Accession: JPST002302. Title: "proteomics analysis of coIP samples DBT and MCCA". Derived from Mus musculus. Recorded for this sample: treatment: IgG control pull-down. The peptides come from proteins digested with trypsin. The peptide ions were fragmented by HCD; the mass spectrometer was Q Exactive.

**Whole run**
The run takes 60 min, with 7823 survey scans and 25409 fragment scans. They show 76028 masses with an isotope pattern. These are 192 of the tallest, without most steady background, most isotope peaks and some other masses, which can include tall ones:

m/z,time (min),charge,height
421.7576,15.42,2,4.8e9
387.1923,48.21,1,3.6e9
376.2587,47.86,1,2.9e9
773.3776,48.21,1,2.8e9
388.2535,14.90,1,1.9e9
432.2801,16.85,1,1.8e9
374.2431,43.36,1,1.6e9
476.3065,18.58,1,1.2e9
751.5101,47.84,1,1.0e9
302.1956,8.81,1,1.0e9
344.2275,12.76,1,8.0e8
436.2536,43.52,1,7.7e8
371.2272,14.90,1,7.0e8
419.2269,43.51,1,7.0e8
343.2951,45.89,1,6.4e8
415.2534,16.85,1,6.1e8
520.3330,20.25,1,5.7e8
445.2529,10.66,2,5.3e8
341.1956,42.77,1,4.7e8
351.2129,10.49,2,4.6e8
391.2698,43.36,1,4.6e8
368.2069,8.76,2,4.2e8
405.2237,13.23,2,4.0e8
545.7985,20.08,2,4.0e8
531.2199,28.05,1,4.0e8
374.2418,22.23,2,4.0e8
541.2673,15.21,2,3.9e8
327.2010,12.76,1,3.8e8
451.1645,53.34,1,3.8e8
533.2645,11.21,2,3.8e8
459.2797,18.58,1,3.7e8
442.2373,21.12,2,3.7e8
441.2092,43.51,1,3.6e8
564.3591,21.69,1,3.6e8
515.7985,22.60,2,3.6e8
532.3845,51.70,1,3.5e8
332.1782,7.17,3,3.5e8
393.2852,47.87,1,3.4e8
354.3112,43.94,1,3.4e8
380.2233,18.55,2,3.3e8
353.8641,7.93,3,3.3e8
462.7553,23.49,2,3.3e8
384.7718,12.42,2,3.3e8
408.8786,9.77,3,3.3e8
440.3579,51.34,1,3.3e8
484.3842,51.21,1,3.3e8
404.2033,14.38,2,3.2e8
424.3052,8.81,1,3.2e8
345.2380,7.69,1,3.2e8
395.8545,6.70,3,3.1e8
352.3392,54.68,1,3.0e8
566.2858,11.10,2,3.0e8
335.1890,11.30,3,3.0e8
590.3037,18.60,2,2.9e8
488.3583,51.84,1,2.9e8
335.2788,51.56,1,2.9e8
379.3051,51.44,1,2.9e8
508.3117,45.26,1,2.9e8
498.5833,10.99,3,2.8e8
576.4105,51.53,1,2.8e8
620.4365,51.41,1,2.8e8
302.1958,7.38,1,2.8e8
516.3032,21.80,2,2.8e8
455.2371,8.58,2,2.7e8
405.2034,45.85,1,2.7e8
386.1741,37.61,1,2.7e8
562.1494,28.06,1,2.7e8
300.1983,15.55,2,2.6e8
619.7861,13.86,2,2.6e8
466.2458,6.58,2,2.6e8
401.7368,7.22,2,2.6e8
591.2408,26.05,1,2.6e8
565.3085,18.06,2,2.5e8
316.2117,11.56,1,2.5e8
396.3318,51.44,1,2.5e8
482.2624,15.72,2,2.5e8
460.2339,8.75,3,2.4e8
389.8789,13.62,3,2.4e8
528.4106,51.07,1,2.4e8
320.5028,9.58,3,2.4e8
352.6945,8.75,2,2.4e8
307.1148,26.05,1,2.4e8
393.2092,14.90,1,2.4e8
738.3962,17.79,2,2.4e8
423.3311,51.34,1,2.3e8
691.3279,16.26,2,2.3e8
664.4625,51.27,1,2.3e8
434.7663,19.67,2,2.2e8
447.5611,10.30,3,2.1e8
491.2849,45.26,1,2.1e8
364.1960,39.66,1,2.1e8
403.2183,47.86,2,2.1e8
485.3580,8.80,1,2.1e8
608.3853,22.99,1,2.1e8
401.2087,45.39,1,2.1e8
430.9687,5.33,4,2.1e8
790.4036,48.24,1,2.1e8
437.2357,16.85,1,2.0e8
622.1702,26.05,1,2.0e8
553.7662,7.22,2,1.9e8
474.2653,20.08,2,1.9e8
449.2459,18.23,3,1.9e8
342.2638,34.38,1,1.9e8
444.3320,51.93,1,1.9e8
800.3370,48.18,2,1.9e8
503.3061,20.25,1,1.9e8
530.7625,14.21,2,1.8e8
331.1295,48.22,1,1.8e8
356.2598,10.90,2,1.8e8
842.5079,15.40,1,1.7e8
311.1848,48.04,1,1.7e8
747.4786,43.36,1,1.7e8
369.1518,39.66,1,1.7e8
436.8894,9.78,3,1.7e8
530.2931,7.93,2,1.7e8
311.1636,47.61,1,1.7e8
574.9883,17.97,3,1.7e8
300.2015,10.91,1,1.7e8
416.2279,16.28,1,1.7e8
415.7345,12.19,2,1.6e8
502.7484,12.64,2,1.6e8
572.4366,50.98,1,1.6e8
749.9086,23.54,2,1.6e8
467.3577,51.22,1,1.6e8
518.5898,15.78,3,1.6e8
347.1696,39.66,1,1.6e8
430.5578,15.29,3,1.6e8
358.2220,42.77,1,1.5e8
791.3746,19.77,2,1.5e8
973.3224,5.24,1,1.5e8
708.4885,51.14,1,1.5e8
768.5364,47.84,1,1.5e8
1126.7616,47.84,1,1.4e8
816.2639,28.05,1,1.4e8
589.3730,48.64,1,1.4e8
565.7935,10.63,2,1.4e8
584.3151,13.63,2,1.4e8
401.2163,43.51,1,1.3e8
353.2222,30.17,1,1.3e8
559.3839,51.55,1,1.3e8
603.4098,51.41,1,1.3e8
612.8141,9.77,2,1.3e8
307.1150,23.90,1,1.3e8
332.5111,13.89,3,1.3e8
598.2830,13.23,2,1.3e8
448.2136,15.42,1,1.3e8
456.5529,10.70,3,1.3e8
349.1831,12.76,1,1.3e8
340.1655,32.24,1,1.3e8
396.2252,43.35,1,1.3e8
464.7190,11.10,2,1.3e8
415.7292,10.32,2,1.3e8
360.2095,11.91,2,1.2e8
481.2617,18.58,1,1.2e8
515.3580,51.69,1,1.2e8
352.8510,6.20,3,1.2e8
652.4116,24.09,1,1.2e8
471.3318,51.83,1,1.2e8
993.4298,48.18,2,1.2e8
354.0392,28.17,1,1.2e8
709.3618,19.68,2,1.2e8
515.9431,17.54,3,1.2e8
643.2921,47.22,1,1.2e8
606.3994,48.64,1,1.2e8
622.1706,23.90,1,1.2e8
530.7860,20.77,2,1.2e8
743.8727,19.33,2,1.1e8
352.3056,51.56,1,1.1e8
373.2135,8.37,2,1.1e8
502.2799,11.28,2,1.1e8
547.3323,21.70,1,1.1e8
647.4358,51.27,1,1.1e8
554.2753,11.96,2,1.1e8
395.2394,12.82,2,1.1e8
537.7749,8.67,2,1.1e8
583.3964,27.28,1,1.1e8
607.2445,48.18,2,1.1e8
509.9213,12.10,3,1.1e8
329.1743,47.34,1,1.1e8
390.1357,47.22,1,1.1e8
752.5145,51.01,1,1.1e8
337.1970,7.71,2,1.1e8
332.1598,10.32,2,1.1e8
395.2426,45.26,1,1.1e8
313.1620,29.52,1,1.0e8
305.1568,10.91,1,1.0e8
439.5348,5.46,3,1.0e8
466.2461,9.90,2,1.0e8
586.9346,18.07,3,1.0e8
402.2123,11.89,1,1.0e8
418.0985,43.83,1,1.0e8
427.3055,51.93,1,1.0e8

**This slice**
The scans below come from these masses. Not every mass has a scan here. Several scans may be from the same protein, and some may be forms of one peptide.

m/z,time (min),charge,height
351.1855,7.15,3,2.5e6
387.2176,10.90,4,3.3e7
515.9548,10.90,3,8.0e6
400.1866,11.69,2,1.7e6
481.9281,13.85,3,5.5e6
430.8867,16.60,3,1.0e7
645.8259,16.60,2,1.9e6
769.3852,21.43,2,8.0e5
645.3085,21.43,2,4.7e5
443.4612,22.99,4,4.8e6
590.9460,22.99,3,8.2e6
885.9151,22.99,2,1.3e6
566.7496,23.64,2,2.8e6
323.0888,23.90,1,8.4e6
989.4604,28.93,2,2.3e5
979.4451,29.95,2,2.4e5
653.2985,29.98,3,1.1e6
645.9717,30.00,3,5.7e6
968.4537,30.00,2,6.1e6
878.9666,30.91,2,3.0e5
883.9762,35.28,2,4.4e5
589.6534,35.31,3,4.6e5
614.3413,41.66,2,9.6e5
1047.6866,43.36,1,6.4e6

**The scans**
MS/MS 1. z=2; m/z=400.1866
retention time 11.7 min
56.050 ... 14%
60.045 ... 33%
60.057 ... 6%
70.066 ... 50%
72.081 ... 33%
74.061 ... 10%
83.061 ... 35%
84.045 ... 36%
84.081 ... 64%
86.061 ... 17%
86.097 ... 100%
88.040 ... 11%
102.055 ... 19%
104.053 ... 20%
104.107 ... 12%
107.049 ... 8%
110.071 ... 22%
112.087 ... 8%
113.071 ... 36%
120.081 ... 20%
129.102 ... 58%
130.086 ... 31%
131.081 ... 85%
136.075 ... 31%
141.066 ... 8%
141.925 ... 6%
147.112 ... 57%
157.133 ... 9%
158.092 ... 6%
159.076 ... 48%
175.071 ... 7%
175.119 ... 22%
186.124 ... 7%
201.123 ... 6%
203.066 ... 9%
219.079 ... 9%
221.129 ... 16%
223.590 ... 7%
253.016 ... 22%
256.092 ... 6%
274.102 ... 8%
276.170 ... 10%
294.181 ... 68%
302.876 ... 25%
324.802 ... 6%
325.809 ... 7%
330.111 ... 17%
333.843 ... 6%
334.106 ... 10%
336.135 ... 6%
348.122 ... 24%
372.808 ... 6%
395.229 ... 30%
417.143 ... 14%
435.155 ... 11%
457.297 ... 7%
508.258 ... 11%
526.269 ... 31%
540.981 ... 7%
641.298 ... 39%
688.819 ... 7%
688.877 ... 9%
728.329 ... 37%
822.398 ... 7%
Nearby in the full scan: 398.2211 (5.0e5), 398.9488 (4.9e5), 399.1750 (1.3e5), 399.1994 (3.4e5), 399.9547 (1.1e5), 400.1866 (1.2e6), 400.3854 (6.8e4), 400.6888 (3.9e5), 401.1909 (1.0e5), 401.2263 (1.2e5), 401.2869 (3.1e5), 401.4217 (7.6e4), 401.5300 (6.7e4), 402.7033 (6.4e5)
Fragment assignments: S immonium at 60.045, T immonium at 74.061, K-NH3 immonium at 84.081, D immonium at 88.040, M immonium at 104.053, F immonium at 120.081, y1-H2O at 129.102, y1-NH3 at 130.086, a2 at 131.081, b2-H2O at 141.066, y1 at 147.112, b2 at 159.076, b3-H2O at 256.092, b3 at 274.102, y2-H2O at 276.170, y2 at 294.181, internal DMT-H2O at 330.111, internal SDM at 334.106, internal DMT at 348.122, y3 at 395.229, internal SDMT at 435.155, y4-H2O at 508.258, y4 at 526.269, y5 at 641.298, y6 at 728.329
Likeliest peptide: ASDMTFK (almost certain, 99%)
Source protein: Myosin-6 (Myh6, Q02566)

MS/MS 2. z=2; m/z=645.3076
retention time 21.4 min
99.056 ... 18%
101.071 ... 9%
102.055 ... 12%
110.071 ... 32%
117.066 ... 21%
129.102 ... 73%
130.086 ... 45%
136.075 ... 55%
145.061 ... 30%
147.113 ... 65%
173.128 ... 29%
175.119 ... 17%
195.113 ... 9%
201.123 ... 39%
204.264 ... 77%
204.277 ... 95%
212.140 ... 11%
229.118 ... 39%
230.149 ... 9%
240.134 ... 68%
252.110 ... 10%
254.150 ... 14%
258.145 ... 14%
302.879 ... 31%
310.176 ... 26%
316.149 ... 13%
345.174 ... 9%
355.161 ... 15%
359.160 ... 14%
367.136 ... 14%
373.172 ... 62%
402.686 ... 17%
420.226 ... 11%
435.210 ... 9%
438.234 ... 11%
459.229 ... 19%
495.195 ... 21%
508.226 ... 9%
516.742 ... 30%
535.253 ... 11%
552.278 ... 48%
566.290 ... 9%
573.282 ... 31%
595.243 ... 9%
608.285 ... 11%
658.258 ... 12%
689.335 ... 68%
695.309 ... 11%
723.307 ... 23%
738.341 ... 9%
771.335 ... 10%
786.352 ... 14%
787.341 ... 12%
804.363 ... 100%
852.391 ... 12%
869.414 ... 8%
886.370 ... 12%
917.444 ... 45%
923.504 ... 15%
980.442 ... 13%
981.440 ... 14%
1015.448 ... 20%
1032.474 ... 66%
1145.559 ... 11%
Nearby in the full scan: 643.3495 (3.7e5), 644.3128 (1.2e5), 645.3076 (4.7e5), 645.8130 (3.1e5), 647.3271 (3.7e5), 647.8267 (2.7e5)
Fragment assignments: Q immonium at 101.071, H immonium at 110.071, a2 at 117.066, y1-H2O at 129.102, y1-NH3 at 130.086, Y immonium at 136.075, b2 at 145.061, y1 at 147.113, internal SL-CO at 173.128, internal SL at 201.123, internal LD at 229.118, a3 at 230.149, b3-H2O at 240.134, internal HN at 252.110, b3 at 258.145, y2 at 310.176, internal SLD at 316.149, y5^2 at 345.174, b4-H2O at 355.161, internal DHN at 367.136, b4 at 373.172, y6^2 at 402.686, y3-H2O at 420.226, y3 at 438.234, y7^2 at 459.229, internal DHNQ at 495.195, y8-NH3^2 at 508.226, y8^2 at 516.742, y4-NH3 at 535.253, y4 at 552.278, y9^2 at 573.282, y10-NH3^2 at 608.285, y5 at 689.335, b7 at 738.341, y6-H2O at 786.352, y6-NH3 at 787.341, y6 at 804.363, b8 at 852.391, y7 at 917.444, b9 at 980.442, b9 iso1 at 981.440, y8-NH3 at 1015.448, y8 at 1032.474, y9 at 1145.559
Likeliest peptide: GSLDIDHNQYK (almost certain, 99%)
Source protein: Myosin-6 (Myh6, Q02566) (or a close relative)

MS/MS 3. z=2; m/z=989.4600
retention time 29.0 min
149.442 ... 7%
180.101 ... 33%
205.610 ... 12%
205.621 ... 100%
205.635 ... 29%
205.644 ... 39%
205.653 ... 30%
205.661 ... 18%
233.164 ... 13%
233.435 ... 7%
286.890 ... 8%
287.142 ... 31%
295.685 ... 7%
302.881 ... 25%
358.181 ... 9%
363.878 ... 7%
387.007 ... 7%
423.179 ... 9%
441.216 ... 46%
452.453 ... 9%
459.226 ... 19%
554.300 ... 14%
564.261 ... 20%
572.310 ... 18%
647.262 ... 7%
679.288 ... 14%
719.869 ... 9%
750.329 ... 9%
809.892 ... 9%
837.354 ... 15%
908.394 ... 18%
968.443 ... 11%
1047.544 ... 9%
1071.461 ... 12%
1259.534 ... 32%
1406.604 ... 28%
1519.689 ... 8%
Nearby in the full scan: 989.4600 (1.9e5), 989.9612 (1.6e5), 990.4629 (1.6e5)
Fragment assignments: b2 at 287.142, b3 at 358.181, b4-H2O at 441.216, b4 at 459.226, b5-H2O at 554.300, y6 at 564.261, b5 at 572.310, y7 at 679.288, y8 at 750.329, y9 at 837.354, y10 at 908.394, y11 at 1071.461, y13 at 1259.534, y14 at 1406.604, y15 at 1519.689
Likeliest peptide: [Delta:H(2)C(2)]-LM[Oxidation]ATLFSTYASADTGDSGK (highly likely, 90%)
Source protein: Myosin-6 (Myh6, Q02566)

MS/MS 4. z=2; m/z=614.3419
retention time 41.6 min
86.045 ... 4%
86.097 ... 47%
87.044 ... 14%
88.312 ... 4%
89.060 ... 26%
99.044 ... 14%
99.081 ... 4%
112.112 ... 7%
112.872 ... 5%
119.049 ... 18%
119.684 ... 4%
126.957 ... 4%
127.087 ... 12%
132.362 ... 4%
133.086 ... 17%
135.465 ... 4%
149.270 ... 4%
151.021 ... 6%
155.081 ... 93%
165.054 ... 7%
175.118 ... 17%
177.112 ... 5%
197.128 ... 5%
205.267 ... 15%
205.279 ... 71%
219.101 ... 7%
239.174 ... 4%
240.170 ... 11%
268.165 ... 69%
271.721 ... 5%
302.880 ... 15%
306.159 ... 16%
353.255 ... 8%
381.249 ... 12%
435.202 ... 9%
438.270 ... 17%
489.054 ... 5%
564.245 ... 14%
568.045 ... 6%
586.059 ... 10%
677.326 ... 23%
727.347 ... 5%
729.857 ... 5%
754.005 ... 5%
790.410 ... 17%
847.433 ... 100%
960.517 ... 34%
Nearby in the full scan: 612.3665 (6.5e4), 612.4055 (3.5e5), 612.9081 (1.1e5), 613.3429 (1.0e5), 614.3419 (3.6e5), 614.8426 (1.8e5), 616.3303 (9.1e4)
Fragment assignments: L/I immonium at 86.097, a2 at 127.087, b2 at 155.081, y1 at 175.118, a3 at 240.170, b3 at 268.165, y2 at 306.159, a4 at 353.255, b4 at 381.249, y3 at 435.202, b5 at 438.270, y4 at 564.245, y5 at 677.326, y6 at 790.410, y7 at 847.433, y8 at 960.517
Likeliest peptide: [Delta:H(2)C(2)]-AGLLGLLEEMR (highly likely, 90%)
Source protein: Myosin-6 (Myh6, Q02566) (or a close relative)

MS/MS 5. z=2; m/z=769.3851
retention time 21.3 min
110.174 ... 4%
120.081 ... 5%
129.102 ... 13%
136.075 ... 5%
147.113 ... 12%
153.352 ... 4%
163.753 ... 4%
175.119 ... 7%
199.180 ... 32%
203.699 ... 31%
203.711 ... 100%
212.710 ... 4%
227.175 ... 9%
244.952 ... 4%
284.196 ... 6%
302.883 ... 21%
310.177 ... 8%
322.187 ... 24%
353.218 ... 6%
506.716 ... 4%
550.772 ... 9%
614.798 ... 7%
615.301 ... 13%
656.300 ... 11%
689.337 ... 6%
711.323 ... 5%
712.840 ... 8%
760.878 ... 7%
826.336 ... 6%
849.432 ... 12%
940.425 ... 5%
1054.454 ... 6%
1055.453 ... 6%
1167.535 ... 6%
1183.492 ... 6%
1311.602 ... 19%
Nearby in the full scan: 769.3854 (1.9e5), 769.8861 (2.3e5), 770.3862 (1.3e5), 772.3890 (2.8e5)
Relative to scan 2, the neutral mass is about 248.15 Da heavier. The two peak together, so the shorter may have broken off the longer in the ion source. Recurring here: scan 2's y1, y2 and y5.
Fragment assignments: y1-H2O at 129.102, Y immonium at 136.075, y1 at 147.113, a2 at 199.180, b2 at 227.175, b3 at 284.196, y2 at 310.177, b4-H2O at 353.218, b10^2 at 550.772, b11^2 at 614.798, y11^2 at 656.300, y5 at 689.337, y12^2 at 712.840, prec-NH3^2 at 760.878, y6 at 826.336, b8 at 849.432, y8 at 1054.454, y8 iso1 at 1055.453, y9 at 1167.535, y11 at 1311.602
Likeliest peptide: LLGSLDIDHNQYK with a sodium ion in place of a proton (+21.982 Da) (unlocalised) (highly likely, 90%)
Source protein: Myosin-6 (Myh6, Q02566) (or a close relative)

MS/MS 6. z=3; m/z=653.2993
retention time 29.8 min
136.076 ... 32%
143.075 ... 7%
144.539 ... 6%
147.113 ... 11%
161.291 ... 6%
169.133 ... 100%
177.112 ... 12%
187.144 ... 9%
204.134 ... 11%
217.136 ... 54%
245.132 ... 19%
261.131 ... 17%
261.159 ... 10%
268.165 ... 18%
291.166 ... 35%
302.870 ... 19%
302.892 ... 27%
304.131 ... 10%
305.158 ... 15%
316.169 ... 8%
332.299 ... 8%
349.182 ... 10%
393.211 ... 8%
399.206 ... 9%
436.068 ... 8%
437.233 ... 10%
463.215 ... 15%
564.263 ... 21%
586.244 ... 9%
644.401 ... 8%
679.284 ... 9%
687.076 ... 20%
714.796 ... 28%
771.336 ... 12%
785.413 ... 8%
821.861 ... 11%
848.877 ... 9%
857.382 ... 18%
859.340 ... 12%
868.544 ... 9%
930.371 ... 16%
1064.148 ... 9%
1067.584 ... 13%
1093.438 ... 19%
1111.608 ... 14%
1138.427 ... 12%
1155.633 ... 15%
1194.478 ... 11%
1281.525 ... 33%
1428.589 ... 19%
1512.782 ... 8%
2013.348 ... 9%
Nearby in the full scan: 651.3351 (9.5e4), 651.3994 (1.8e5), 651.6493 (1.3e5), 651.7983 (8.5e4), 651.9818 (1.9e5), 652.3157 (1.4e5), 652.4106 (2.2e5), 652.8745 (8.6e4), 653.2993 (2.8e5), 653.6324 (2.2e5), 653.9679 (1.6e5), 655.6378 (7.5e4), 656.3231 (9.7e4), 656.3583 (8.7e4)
Fragment assignments: Y immonium at 136.076, y1 at 147.113, y2 at 204.134, a2 at 217.136, b2 at 245.132, internal LF at 261.159, y3 at 291.166, internal MAT at 304.131, b3 at 316.169, b4-H2O at 399.206, y5 at 463.215, y6 at 564.263, y14^2 at 714.796, y15^2 at 771.336, y16^2 at 821.861, y17-NH3^2 at 848.877, y17^2 at 857.382, y9 at 859.340, y10 at 930.371, y11 at 1093.438, y12 at 1194.478, y13 at 1281.525, y14 at 1428.589
Likeliest peptide: LMATLFSTYASADTGDSGK and a sodium ion in place of a proton (+21.982 Da), position not fixed by the fragments (highly likely, 90%)
Source protein: Myosin-6 (Myh6, Q02566)

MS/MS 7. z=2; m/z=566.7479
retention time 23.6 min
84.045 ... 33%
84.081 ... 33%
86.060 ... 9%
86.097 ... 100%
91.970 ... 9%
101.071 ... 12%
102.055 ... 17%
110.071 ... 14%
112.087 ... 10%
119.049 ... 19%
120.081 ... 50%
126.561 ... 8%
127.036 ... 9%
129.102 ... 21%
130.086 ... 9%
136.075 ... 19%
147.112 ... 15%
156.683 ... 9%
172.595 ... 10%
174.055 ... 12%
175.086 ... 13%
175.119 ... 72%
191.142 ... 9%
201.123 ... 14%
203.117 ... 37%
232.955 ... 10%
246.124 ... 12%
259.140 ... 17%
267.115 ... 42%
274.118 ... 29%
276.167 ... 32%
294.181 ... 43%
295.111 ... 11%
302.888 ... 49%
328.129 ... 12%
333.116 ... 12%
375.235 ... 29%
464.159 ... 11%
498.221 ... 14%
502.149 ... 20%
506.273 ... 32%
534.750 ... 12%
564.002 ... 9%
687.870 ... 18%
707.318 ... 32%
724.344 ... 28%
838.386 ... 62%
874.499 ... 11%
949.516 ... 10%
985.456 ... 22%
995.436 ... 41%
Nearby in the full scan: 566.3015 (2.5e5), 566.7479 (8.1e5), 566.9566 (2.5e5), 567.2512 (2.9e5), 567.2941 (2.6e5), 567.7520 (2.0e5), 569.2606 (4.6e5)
Fragment assignments: R-NH3 immonium at 112.087, F immonium at 120.081, y1 at 175.119, y2-NH3 at 259.140, a2 at 267.115, y2 at 276.167, b2 at 295.111, y3 at 375.235, internal NW[Dioxidation]M at 464.159, y4 at 506.273, prec-CH4SO^2 at 534.750, y5-NH3 at 707.318, y5 at 724.344, y6 at 838.386, y7 at 985.456
Likeliest peptide: M[Oxidation]FNW[Dioxidation]MVTR (highly likely, 90%)
Source protein: Myosin-6 (Myh6, Q02566) (or a close relative)

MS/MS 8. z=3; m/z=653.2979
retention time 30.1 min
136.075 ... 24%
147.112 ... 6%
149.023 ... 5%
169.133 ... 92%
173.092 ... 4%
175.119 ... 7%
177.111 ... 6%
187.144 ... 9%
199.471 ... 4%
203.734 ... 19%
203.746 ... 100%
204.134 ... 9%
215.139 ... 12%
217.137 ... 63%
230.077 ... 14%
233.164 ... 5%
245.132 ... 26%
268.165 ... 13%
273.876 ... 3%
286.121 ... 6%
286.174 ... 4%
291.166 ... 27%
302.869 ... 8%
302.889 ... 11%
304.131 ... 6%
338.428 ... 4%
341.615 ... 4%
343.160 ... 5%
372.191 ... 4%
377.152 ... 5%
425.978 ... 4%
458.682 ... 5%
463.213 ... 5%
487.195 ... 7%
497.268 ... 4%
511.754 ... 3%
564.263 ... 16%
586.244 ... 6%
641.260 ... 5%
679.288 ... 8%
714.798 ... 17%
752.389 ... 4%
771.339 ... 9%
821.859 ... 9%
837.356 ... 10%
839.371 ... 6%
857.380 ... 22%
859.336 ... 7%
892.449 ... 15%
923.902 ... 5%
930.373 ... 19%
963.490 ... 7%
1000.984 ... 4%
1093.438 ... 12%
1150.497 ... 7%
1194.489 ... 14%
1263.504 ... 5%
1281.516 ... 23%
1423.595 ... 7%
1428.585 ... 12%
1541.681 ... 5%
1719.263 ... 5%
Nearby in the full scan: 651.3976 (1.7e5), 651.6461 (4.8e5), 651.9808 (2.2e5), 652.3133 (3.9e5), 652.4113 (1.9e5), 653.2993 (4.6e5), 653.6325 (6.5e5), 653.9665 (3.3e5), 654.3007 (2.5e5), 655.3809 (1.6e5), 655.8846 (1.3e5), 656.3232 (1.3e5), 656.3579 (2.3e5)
The same precursor as scan 6 and at about the same time. The peaks in common include that scan's y11, y12, y13, y14, y14^2, y15^2, y16^2 and y17^2.
Fragment assignments: Y immonium at 136.075, y1 at 147.112, internal AT at 173.092, internal TL-CO at 187.144, y2 at 204.134, internal TL at 215.139, a2 at 217.137, b2 at 245.132, internal ATL-H2O at 268.165, internal MAT-H2O at 286.121, internal ATL at 286.174, y3 at 291.166, internal MAT at 304.131, y5 at 463.213, y6 at 564.263, y13^2 at 641.260, y14^2 at 714.798, y15^2 at 771.339, y16^2 at 821.859, y17^2 at 857.380, y9 at 859.336, y10 at 930.373, y11 at 1093.438, y12 at 1194.489, y13-H2O at 1263.504, y13 at 1281.516, y14 at 1428.585, y15 at 1541.681
Likeliest peptide: LMATLFSTYASADTGDSGK and a sodium ion in place of a proton (+21.982 Da), position not fixed by the fragments (highly likely, 90%)
Source protein: Myosin-6 (Myh6, Q02566)

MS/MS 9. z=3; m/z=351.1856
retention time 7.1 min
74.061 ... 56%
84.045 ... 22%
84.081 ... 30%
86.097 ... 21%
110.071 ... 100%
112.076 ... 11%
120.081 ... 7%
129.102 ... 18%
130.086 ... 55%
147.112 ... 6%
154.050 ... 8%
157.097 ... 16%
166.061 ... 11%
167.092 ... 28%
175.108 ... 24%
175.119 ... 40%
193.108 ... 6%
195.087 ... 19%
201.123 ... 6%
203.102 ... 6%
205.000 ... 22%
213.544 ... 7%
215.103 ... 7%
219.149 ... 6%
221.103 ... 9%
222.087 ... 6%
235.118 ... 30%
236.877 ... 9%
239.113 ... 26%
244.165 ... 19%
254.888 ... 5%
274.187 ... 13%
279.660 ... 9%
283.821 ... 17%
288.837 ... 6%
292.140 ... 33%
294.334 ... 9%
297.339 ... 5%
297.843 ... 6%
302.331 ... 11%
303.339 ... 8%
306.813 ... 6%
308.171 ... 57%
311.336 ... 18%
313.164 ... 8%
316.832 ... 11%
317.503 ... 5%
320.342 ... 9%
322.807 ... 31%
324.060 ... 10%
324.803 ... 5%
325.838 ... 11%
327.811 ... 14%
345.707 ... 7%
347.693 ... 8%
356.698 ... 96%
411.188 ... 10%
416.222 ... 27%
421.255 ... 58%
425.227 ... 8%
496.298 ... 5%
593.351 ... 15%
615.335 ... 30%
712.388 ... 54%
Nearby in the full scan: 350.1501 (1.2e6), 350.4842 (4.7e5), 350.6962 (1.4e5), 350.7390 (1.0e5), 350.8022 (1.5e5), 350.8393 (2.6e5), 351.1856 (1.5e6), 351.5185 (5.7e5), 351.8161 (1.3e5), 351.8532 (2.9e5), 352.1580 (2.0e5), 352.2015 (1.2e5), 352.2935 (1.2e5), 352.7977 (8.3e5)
Fragment assignments: a1 at 74.061, H immonium at 110.071, F immonium at 120.081, a2 at 175.108, y1 at 175.119, b2 at 203.102, internal TH-H2O at 221.103, internal HP at 235.118, internal TH at 239.113, y2 at 274.187, y6^3 at 283.821, internal PH[Carbamidomethyl] at 292.140, y4^2 at 308.171, y7^3 at 317.503, y5^2 at 356.698, y3 at 421.255, y6^2 at 425.227, y4 at 615.335, y5 at 712.388
Likeliest peptide: TTHPH[Carbamidomethyl]FVR (highly likely, 90%)
Source protein: Myosin-6 (Myh6, Q02566) (or a close relative)

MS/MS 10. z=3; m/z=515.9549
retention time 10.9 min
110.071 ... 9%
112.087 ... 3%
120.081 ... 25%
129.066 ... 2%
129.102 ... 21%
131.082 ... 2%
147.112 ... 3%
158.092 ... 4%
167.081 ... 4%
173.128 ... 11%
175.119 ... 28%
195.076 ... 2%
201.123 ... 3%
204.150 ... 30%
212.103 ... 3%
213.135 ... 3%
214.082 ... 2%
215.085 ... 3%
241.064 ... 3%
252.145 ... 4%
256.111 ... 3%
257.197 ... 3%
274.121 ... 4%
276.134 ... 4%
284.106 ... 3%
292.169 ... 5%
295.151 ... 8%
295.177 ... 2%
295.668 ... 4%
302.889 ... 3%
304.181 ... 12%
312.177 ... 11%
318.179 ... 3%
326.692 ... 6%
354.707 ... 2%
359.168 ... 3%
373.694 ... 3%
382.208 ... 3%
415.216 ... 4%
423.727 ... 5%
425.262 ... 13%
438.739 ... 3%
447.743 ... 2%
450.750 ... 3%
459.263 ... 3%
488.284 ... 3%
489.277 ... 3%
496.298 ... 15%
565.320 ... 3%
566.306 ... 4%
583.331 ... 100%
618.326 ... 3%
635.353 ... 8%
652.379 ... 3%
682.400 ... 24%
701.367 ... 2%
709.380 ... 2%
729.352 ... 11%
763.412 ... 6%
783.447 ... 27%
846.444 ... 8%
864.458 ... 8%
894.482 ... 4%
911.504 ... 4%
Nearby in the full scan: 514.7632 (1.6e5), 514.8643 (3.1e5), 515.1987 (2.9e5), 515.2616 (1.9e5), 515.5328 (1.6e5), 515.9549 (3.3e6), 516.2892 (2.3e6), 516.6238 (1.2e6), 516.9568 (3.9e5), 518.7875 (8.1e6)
Fragment assignments: H immonium at 110.071, R-NH3 immonium at 112.087, F immonium at 120.081, b2^2 at 129.102, y1-NH3 at 158.092, internal TV-CO at 173.128, y1 at 175.119, internal TV at 201.123, y3^2 at 213.135, b2 at 257.197, internal FQ at 276.134, y5^2 at 292.169, y2-NH3 at 295.151, y2 at 312.177, b6^2 at 318.179, b7-NH3^2 at 373.694, b7^2 at 382.208, b8-H2O^2 at 423.727, y3 at 425.262, y8-NH3^2 at 447.743, b5 at 488.284, y4 at 496.298, y5-H2O at 565.320, y5-NH3 at 566.306, y5 at 583.331, b6-NH3 at 618.326, b6 at 635.353, y6 at 682.400, y13^2 at 709.380, b7 at 763.412, y7 at 783.447, b8-H2O at 846.444, b8 at 864.458, y8-NH3 at 894.482, y8 at 911.504
Likeliest peptide: KKGSSFQTVSALHR (almost certain, 99%)
Source protein: Myosin-6 (Myh6, Q02566) (or a close relative)

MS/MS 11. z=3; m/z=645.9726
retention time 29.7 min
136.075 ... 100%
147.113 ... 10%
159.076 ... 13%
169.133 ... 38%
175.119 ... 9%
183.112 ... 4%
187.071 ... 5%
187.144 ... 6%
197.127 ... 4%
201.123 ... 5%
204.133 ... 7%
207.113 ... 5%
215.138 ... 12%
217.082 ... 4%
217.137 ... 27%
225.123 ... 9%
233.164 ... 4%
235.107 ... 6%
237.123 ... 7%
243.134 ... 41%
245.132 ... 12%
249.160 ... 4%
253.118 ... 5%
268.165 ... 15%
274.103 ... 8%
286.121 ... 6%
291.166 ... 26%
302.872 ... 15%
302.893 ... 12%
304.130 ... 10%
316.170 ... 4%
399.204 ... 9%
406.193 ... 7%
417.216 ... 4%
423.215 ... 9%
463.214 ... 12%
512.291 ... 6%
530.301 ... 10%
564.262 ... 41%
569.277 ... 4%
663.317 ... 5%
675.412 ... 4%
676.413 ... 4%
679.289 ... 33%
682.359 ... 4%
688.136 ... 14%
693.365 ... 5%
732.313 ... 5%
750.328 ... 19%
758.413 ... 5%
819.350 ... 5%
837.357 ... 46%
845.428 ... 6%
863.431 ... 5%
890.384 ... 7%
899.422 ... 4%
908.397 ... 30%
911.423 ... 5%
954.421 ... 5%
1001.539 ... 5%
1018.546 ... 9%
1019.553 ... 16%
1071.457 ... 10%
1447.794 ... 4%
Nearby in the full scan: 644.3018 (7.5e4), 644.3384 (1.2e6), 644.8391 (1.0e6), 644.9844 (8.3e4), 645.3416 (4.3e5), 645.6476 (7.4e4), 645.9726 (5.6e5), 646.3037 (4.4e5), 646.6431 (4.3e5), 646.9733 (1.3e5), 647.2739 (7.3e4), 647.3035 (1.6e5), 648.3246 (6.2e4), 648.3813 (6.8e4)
Relative to scan 8, the neutral mass is about 21.98 Da lighter. Shared peaks include scan 8's b2, y1, y2, y3, y5 and y6. Moved by the same mass: that scan's y9 to 837.357, y10 to 908.397, y11 to 1071.457.
Fragment assignments: Y immonium at 136.075, y1 at 147.113, internal AS at 159.076, internal AD at 187.071, internal TL-CO at 187.144, internal TL-H2O at 197.127, y2 at 204.133, internal FS-CO at 207.113, internal TL at 215.138, internal DT at 217.082, a2 at 217.137, internal FS at 235.107, b2 at 245.132, internal SAD at 274.103, internal MAT-H2O at 286.121, y3 at 291.166, internal MAT at 304.130, b3 at 316.170, b4-H2O at 399.204, y4 at 406.193, b4 at 417.216, y5 at 463.214, b5-H2O at 512.291, b5 at 530.301, y6 at 564.262, y7 at 679.289, y8-H2O at 732.313, y8 at 750.328, y9-H2O at 819.350, y9 at 837.357, y10-H2O at 890.384, y10 at 908.397, y11 at 1071.457
Likeliest peptide: LMATLFSTYASADTGDSGK (almost certain, 99%)
Source protein: Myosin-6 (Myh6, Q02566)

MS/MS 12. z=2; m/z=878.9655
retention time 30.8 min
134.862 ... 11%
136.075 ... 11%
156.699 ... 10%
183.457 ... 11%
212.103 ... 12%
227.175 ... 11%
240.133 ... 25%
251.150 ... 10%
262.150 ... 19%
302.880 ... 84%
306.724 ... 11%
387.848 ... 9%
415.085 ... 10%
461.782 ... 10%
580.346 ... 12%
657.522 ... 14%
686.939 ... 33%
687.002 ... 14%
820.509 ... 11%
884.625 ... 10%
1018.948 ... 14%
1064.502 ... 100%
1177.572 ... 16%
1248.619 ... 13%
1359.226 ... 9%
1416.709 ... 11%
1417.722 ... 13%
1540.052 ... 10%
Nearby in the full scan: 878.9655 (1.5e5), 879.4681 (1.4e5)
Fragment assignments: b2 at 227.175, internal PAA at 240.133, y2 at 262.150, b6 at 580.346, y9 at 1064.502, y10 at 1177.572, y11 at 1248.619, y13 at 1416.709, y13 iso1 at 1417.722
Likeliest peptide: ILNPAAIP[Oxidation]EGQFIDSR (less likely, 35%)
Source protein: Myosin-6 (Myh6, Q02566) (or a close relative), if the peptide is right

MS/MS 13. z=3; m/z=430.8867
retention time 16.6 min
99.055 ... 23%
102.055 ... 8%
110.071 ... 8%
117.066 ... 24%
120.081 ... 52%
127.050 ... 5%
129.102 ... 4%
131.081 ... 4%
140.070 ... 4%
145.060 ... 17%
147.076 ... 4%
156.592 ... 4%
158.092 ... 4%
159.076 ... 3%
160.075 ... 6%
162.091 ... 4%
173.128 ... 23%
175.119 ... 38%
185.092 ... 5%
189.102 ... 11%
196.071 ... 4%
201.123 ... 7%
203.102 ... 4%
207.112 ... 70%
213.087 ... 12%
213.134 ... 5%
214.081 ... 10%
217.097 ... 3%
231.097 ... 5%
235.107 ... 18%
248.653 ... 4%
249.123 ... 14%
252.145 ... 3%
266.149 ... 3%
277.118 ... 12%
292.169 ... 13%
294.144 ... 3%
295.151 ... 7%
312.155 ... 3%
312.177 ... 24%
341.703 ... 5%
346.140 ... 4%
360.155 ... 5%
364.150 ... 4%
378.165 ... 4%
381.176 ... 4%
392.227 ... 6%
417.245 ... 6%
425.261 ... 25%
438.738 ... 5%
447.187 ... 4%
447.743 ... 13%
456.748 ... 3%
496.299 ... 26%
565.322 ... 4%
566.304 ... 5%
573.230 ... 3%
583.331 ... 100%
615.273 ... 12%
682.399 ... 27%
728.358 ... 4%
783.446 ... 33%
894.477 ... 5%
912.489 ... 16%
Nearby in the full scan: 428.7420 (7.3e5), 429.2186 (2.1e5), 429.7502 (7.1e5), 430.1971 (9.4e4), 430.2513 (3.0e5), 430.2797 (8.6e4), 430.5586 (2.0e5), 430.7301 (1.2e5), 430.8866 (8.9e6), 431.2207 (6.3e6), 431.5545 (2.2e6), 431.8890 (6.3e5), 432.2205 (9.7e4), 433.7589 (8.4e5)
Against scan 10, this peptide measures about 255.20 Da lighter. Shared peaks include that scan's y2, y3, y3^2, y4, y5, y5^2, y6 and y7.
Fragment assignments: H immonium at 110.071, a2 at 117.066, F immonium at 120.081, b2-H2O at 127.050, internal SA-CO at 131.081, b2 at 145.060, y2^2 at 156.592, y1-NH3 at 158.092, internal SA at 159.076, internal TV-CO at 173.128, y1 at 175.119, internal TV at 201.123, internal Q[Deamidated]T-CO at 203.102, internal SF-CO at 207.112, internal Q[Deamidated]T-H2O at 213.087, y3^2 at 213.134, b3-H2O at 214.081, internal SF-H2O at 217.097, internal Q[Deamidated]T at 231.097, internal SF at 235.107, y4^2 at 248.653, internal FQ[Deamidated]-CO at 249.123, internal FQ[Deamidated] at 277.118, y5^2 at 292.169, y2-NH3 at 295.151, y2 at 312.177, y6^2 at 341.703, internal SFQ[Deamidated]-H2O at 346.140, internal FQ[Deamidated]T-H2O at 360.155, internal SFQ[Deamidated] at 364.150, internal FQ[Deamidated]T at 378.165, y7^2 at 392.227, y3 at 425.261, y8-H2O^2 at 447.743, y8^2 at 456.748, y4 at 496.299, y5-H2O at 565.322, y5-NH3 at 566.304, y5 at 583.331, y6 at 682.399, y7 at 783.446, y8-H2O at 894.477, y8 at 912.489
Likeliest peptide: GSSFQ[Deamidated]TVSALHR (almost certain, 99%)
Source protein: Myosin-6 (Myh6, Q02566) (or a close relative)

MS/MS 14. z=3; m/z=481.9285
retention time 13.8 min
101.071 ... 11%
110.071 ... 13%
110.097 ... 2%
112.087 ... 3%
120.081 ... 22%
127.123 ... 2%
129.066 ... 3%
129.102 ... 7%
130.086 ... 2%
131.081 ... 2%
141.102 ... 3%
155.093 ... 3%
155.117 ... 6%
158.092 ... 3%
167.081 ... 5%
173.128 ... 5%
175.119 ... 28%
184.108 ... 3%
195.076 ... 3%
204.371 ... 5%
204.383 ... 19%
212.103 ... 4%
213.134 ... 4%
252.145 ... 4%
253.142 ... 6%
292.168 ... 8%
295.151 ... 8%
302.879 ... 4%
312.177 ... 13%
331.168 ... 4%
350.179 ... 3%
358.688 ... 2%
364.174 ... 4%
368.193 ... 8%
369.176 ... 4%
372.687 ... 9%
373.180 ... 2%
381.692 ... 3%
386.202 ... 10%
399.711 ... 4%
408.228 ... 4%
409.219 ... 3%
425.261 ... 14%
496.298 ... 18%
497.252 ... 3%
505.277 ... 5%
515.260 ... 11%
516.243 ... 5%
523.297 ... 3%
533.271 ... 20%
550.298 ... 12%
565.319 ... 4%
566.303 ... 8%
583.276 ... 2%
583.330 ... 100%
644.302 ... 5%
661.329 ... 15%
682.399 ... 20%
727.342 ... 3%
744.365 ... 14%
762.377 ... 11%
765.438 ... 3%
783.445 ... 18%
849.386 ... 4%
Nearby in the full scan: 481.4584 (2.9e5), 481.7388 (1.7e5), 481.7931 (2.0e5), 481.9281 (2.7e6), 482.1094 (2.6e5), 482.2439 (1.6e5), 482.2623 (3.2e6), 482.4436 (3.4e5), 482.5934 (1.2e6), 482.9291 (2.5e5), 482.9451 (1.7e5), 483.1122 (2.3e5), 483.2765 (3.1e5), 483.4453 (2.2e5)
Relative to scan 10, this peptide measures about 102.08 Da lighter. The peaks in common include that scan's y2, y3, y3^2, y4, y5, y5^2, y6 and y7. Moved by the same mass, divided by the ion's charge: scan 10's b2 to 155.117 (b1 here), b5 to 386.202 (b4 here), b6 to 533.271 (b5 here), b7 to 661.329 (b6 here), b7^2 to 331.168 (b6^2 here).
Fragment assignments: Q immonium at 101.071, H immonium at 110.071, R-NH3 immonium at 112.087, F immonium at 120.081, a1 at 127.123, b1 at 155.117, y1-NH3 at 158.092, y1 at 175.119, y3^2 at 213.134, y5^2 at 292.168, y2-NH3 at 295.151, y2 at 312.177, b6^2 at 331.168, b4-H2O at 368.193, b4-NH3 at 369.176, b7-H2O^2 at 372.687, b7-NH3^2 at 373.180, b7^2 at 381.692, b4 at 386.202, internal SALH at 409.219, y3 at 425.261, y4 at 496.298, a5 at 505.277, b5-H2O at 515.260, b5-NH3 at 516.243, b5 at 533.271, y5-H2O at 565.319, y5-NH3 at 566.303, y5 at 583.330, b6-NH3 at 644.302, b6 at 661.329, y6 at 682.399, b7-H2O at 744.365, b7 at 762.377, y7-H2O at 765.438, y7 at 783.445
Likeliest peptide: [Delta:H(2)C(2)]-KGSSFQTVSALHR (highly likely, 90%)
Source protein: Myosin-6 (Myh6, Q02566) (or a close relative)

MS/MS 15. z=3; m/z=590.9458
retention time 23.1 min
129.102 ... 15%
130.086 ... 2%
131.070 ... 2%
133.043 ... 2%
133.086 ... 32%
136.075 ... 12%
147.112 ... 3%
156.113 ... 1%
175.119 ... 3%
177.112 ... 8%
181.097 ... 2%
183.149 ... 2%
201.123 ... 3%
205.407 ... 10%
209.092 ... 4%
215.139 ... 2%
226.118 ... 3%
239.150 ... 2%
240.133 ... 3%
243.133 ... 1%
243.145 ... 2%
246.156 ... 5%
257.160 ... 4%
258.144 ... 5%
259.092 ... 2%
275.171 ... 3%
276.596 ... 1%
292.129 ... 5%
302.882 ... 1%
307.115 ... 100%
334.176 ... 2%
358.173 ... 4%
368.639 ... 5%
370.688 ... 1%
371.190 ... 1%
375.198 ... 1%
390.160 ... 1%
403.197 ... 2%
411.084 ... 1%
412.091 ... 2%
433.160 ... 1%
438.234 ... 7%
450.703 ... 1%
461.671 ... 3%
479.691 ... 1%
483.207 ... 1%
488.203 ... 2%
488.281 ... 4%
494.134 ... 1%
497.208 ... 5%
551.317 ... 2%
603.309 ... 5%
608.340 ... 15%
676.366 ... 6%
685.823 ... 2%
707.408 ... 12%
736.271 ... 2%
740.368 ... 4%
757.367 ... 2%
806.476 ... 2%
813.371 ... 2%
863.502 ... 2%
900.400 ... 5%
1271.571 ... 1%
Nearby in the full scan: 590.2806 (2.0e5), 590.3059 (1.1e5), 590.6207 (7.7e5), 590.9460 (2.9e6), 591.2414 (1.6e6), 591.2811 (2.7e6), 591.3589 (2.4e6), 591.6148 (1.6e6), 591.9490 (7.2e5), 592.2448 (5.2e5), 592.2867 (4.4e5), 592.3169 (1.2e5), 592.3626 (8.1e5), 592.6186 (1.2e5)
Fragment assignments: y1-H2O at 129.102, y1-NH3 at 130.086, Y immonium at 136.075, y1 at 147.112, b2-NH3 at 226.118, b2 at 243.145, y2-H2O at 257.160, y2-NH3 at 258.144, y2 at 275.171, internal GLY at 334.176, b3 at 411.084, y3 at 438.234, y4 at 551.317, y5 at 608.340, y6 at 707.408, y7 at 806.476
Likeliest peptide: NKDPLNETVVGLYQK with an iron(III) ion in place of three protons (+52.911 Da) (unlocalised) (highly likely, 90%)
Source protein: Myosin-6 (Myh6, Q02566) (or a close relative)

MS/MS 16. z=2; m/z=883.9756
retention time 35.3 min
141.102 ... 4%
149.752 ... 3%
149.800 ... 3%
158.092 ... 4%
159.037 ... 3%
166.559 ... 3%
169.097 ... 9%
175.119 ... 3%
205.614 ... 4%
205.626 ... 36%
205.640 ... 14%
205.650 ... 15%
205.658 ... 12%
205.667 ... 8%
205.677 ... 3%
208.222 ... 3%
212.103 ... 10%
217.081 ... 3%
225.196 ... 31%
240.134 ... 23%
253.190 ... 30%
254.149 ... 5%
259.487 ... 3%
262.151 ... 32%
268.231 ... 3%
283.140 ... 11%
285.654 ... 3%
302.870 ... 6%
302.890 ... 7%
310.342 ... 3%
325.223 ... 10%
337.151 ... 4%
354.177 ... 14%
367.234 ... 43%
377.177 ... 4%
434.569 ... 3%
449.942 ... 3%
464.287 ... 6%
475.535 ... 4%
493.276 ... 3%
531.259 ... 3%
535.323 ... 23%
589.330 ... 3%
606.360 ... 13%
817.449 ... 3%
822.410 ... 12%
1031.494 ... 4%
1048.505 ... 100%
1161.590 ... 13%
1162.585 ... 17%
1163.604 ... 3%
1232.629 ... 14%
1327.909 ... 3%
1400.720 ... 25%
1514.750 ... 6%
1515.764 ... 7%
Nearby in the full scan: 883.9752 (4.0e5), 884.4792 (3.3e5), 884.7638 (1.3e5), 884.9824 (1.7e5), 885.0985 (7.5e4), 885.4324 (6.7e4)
Fragment assignments: internal PA-CO at 141.102, y1-NH3 at 158.092, internal PA at 169.097, y1 at 175.119, internal NP at 212.103, a2 at 225.196, internal PAA at 240.134, b2 at 253.190, y2 at 262.151, internal NPA at 283.140, internal NPAA at 354.177, b3 at 367.234, y3 at 377.177, b4 at 464.287, b5 at 535.323, b6-NH3 at 589.330, b6 at 606.360, y7 at 822.410, y9 at 1048.505, y10 at 1161.590, y10 iso1 at 1162.585, y11 at 1232.629, y13 at 1400.720, y14 at 1514.750, y14 iso1 at 1515.764
Likeliest peptide: [Delta:H(2)C(2)]-ILNPAAIPEGQFIDSR (highly likely, 90%)
Source protein: Myosin-6 (Myh6, Q02566) (or a close relative)

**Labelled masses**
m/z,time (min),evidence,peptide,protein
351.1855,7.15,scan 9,TTHPH[Carbamidomethyl]FVR,Myh6 (or a close relative)
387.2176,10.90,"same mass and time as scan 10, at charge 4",KKGSSFQTVSALHR,Myh6 (or a close relative)
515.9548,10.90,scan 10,KKGSSFQTVSALHR,Myh6 (or a close relative)
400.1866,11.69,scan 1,ASDMTFK,Myh6
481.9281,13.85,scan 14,[Delta:H(2)C(2)]-KGSSFQTVSALHR,Myh6 (or a close relative)
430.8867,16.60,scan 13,GSSFQ[Deamidated]TVSALHR,Myh6 (or a close relative)
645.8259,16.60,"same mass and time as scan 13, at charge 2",GSSFQ[Deamidated]TVSALHR,Myh6 (or a close relative)
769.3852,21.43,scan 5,LLGSLDIDHNQYK with a sodium ion in place of a proton (+21.982 Da) (unlocalised),Myh6 (or a close relative)
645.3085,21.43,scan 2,GSLDIDHNQYK,Myh6 (or a close relative)
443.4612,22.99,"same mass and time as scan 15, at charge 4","NKDPLNETVVGLYQK, carrying an iron(III) ion in place of three protons (+52.911 Da) at an undetermined site",Myh6 (or a close relative)
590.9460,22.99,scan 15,NKDPLNETVVGLYQK with an iron(III) ion in place of three protons (+52.911 Da); the site is not settled,Myh6 (or a close relative)
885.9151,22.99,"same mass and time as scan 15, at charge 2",NKDPLNETVVGLYQK with an iron(III) ion in place of three protons (+52.911 Da) (unlocalised),Myh6 (or a close relative)
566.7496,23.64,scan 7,M[Oxidation]FNW[Dioxidation]MVTR,Myh6 (or a close relative)
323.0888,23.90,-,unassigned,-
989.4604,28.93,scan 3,[Delta:H(2)C(2)]-LM[Oxidation]ATLFSTYASADTGDSGK,Myh6
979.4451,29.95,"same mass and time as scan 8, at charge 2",LMATLFSTYASADTGDSGK with a sodium ion in place of a proton (+21.982 Da) (unlocalised),Myh6
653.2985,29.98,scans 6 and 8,"LMATLFSTYASADTGDSGK, carrying a sodium ion in place of a proton (+21.982 Da) at an undetermined site",Myh6
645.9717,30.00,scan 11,LMATLFSTYASADTGDSGK,Myh6
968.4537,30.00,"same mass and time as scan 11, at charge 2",LMATLFSTYASADTGDSGK,Myh6
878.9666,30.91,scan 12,ILNPAAIP[Oxidation]EGQFIDSR (only a guess),"Myh6 (or a close relative), if the peptide is right"
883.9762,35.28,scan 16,[Delta:H(2)C(2)]-ILNPAAIPEGQFIDSR,Myh6 (or a close relative)
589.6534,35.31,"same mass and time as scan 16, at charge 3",[Delta:H(2)C(2)]-ILNPAAIPEGQFIDSR,Myh6 (or a close relative)
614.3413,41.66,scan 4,[Delta:H(2)C(2)]-AGLLGLLEEMR,Myh6 (or a close relative)
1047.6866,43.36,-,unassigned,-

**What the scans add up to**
- Scans 1, 2, 3, 4, 5, 6, 7, 8, 9, 10, 11, 13, 14, 15 and 16: 12 peptides of Myosin-6 (Myh6, Q02566). These scans cover residues 436-443, 544-550, 598-612, 617-635, 641-654, 666-673, 726-741, 747-759 and 769-779 of its 1938 residues. 10 of the peptides could also come from a close relative. Scan 12 may belong here too.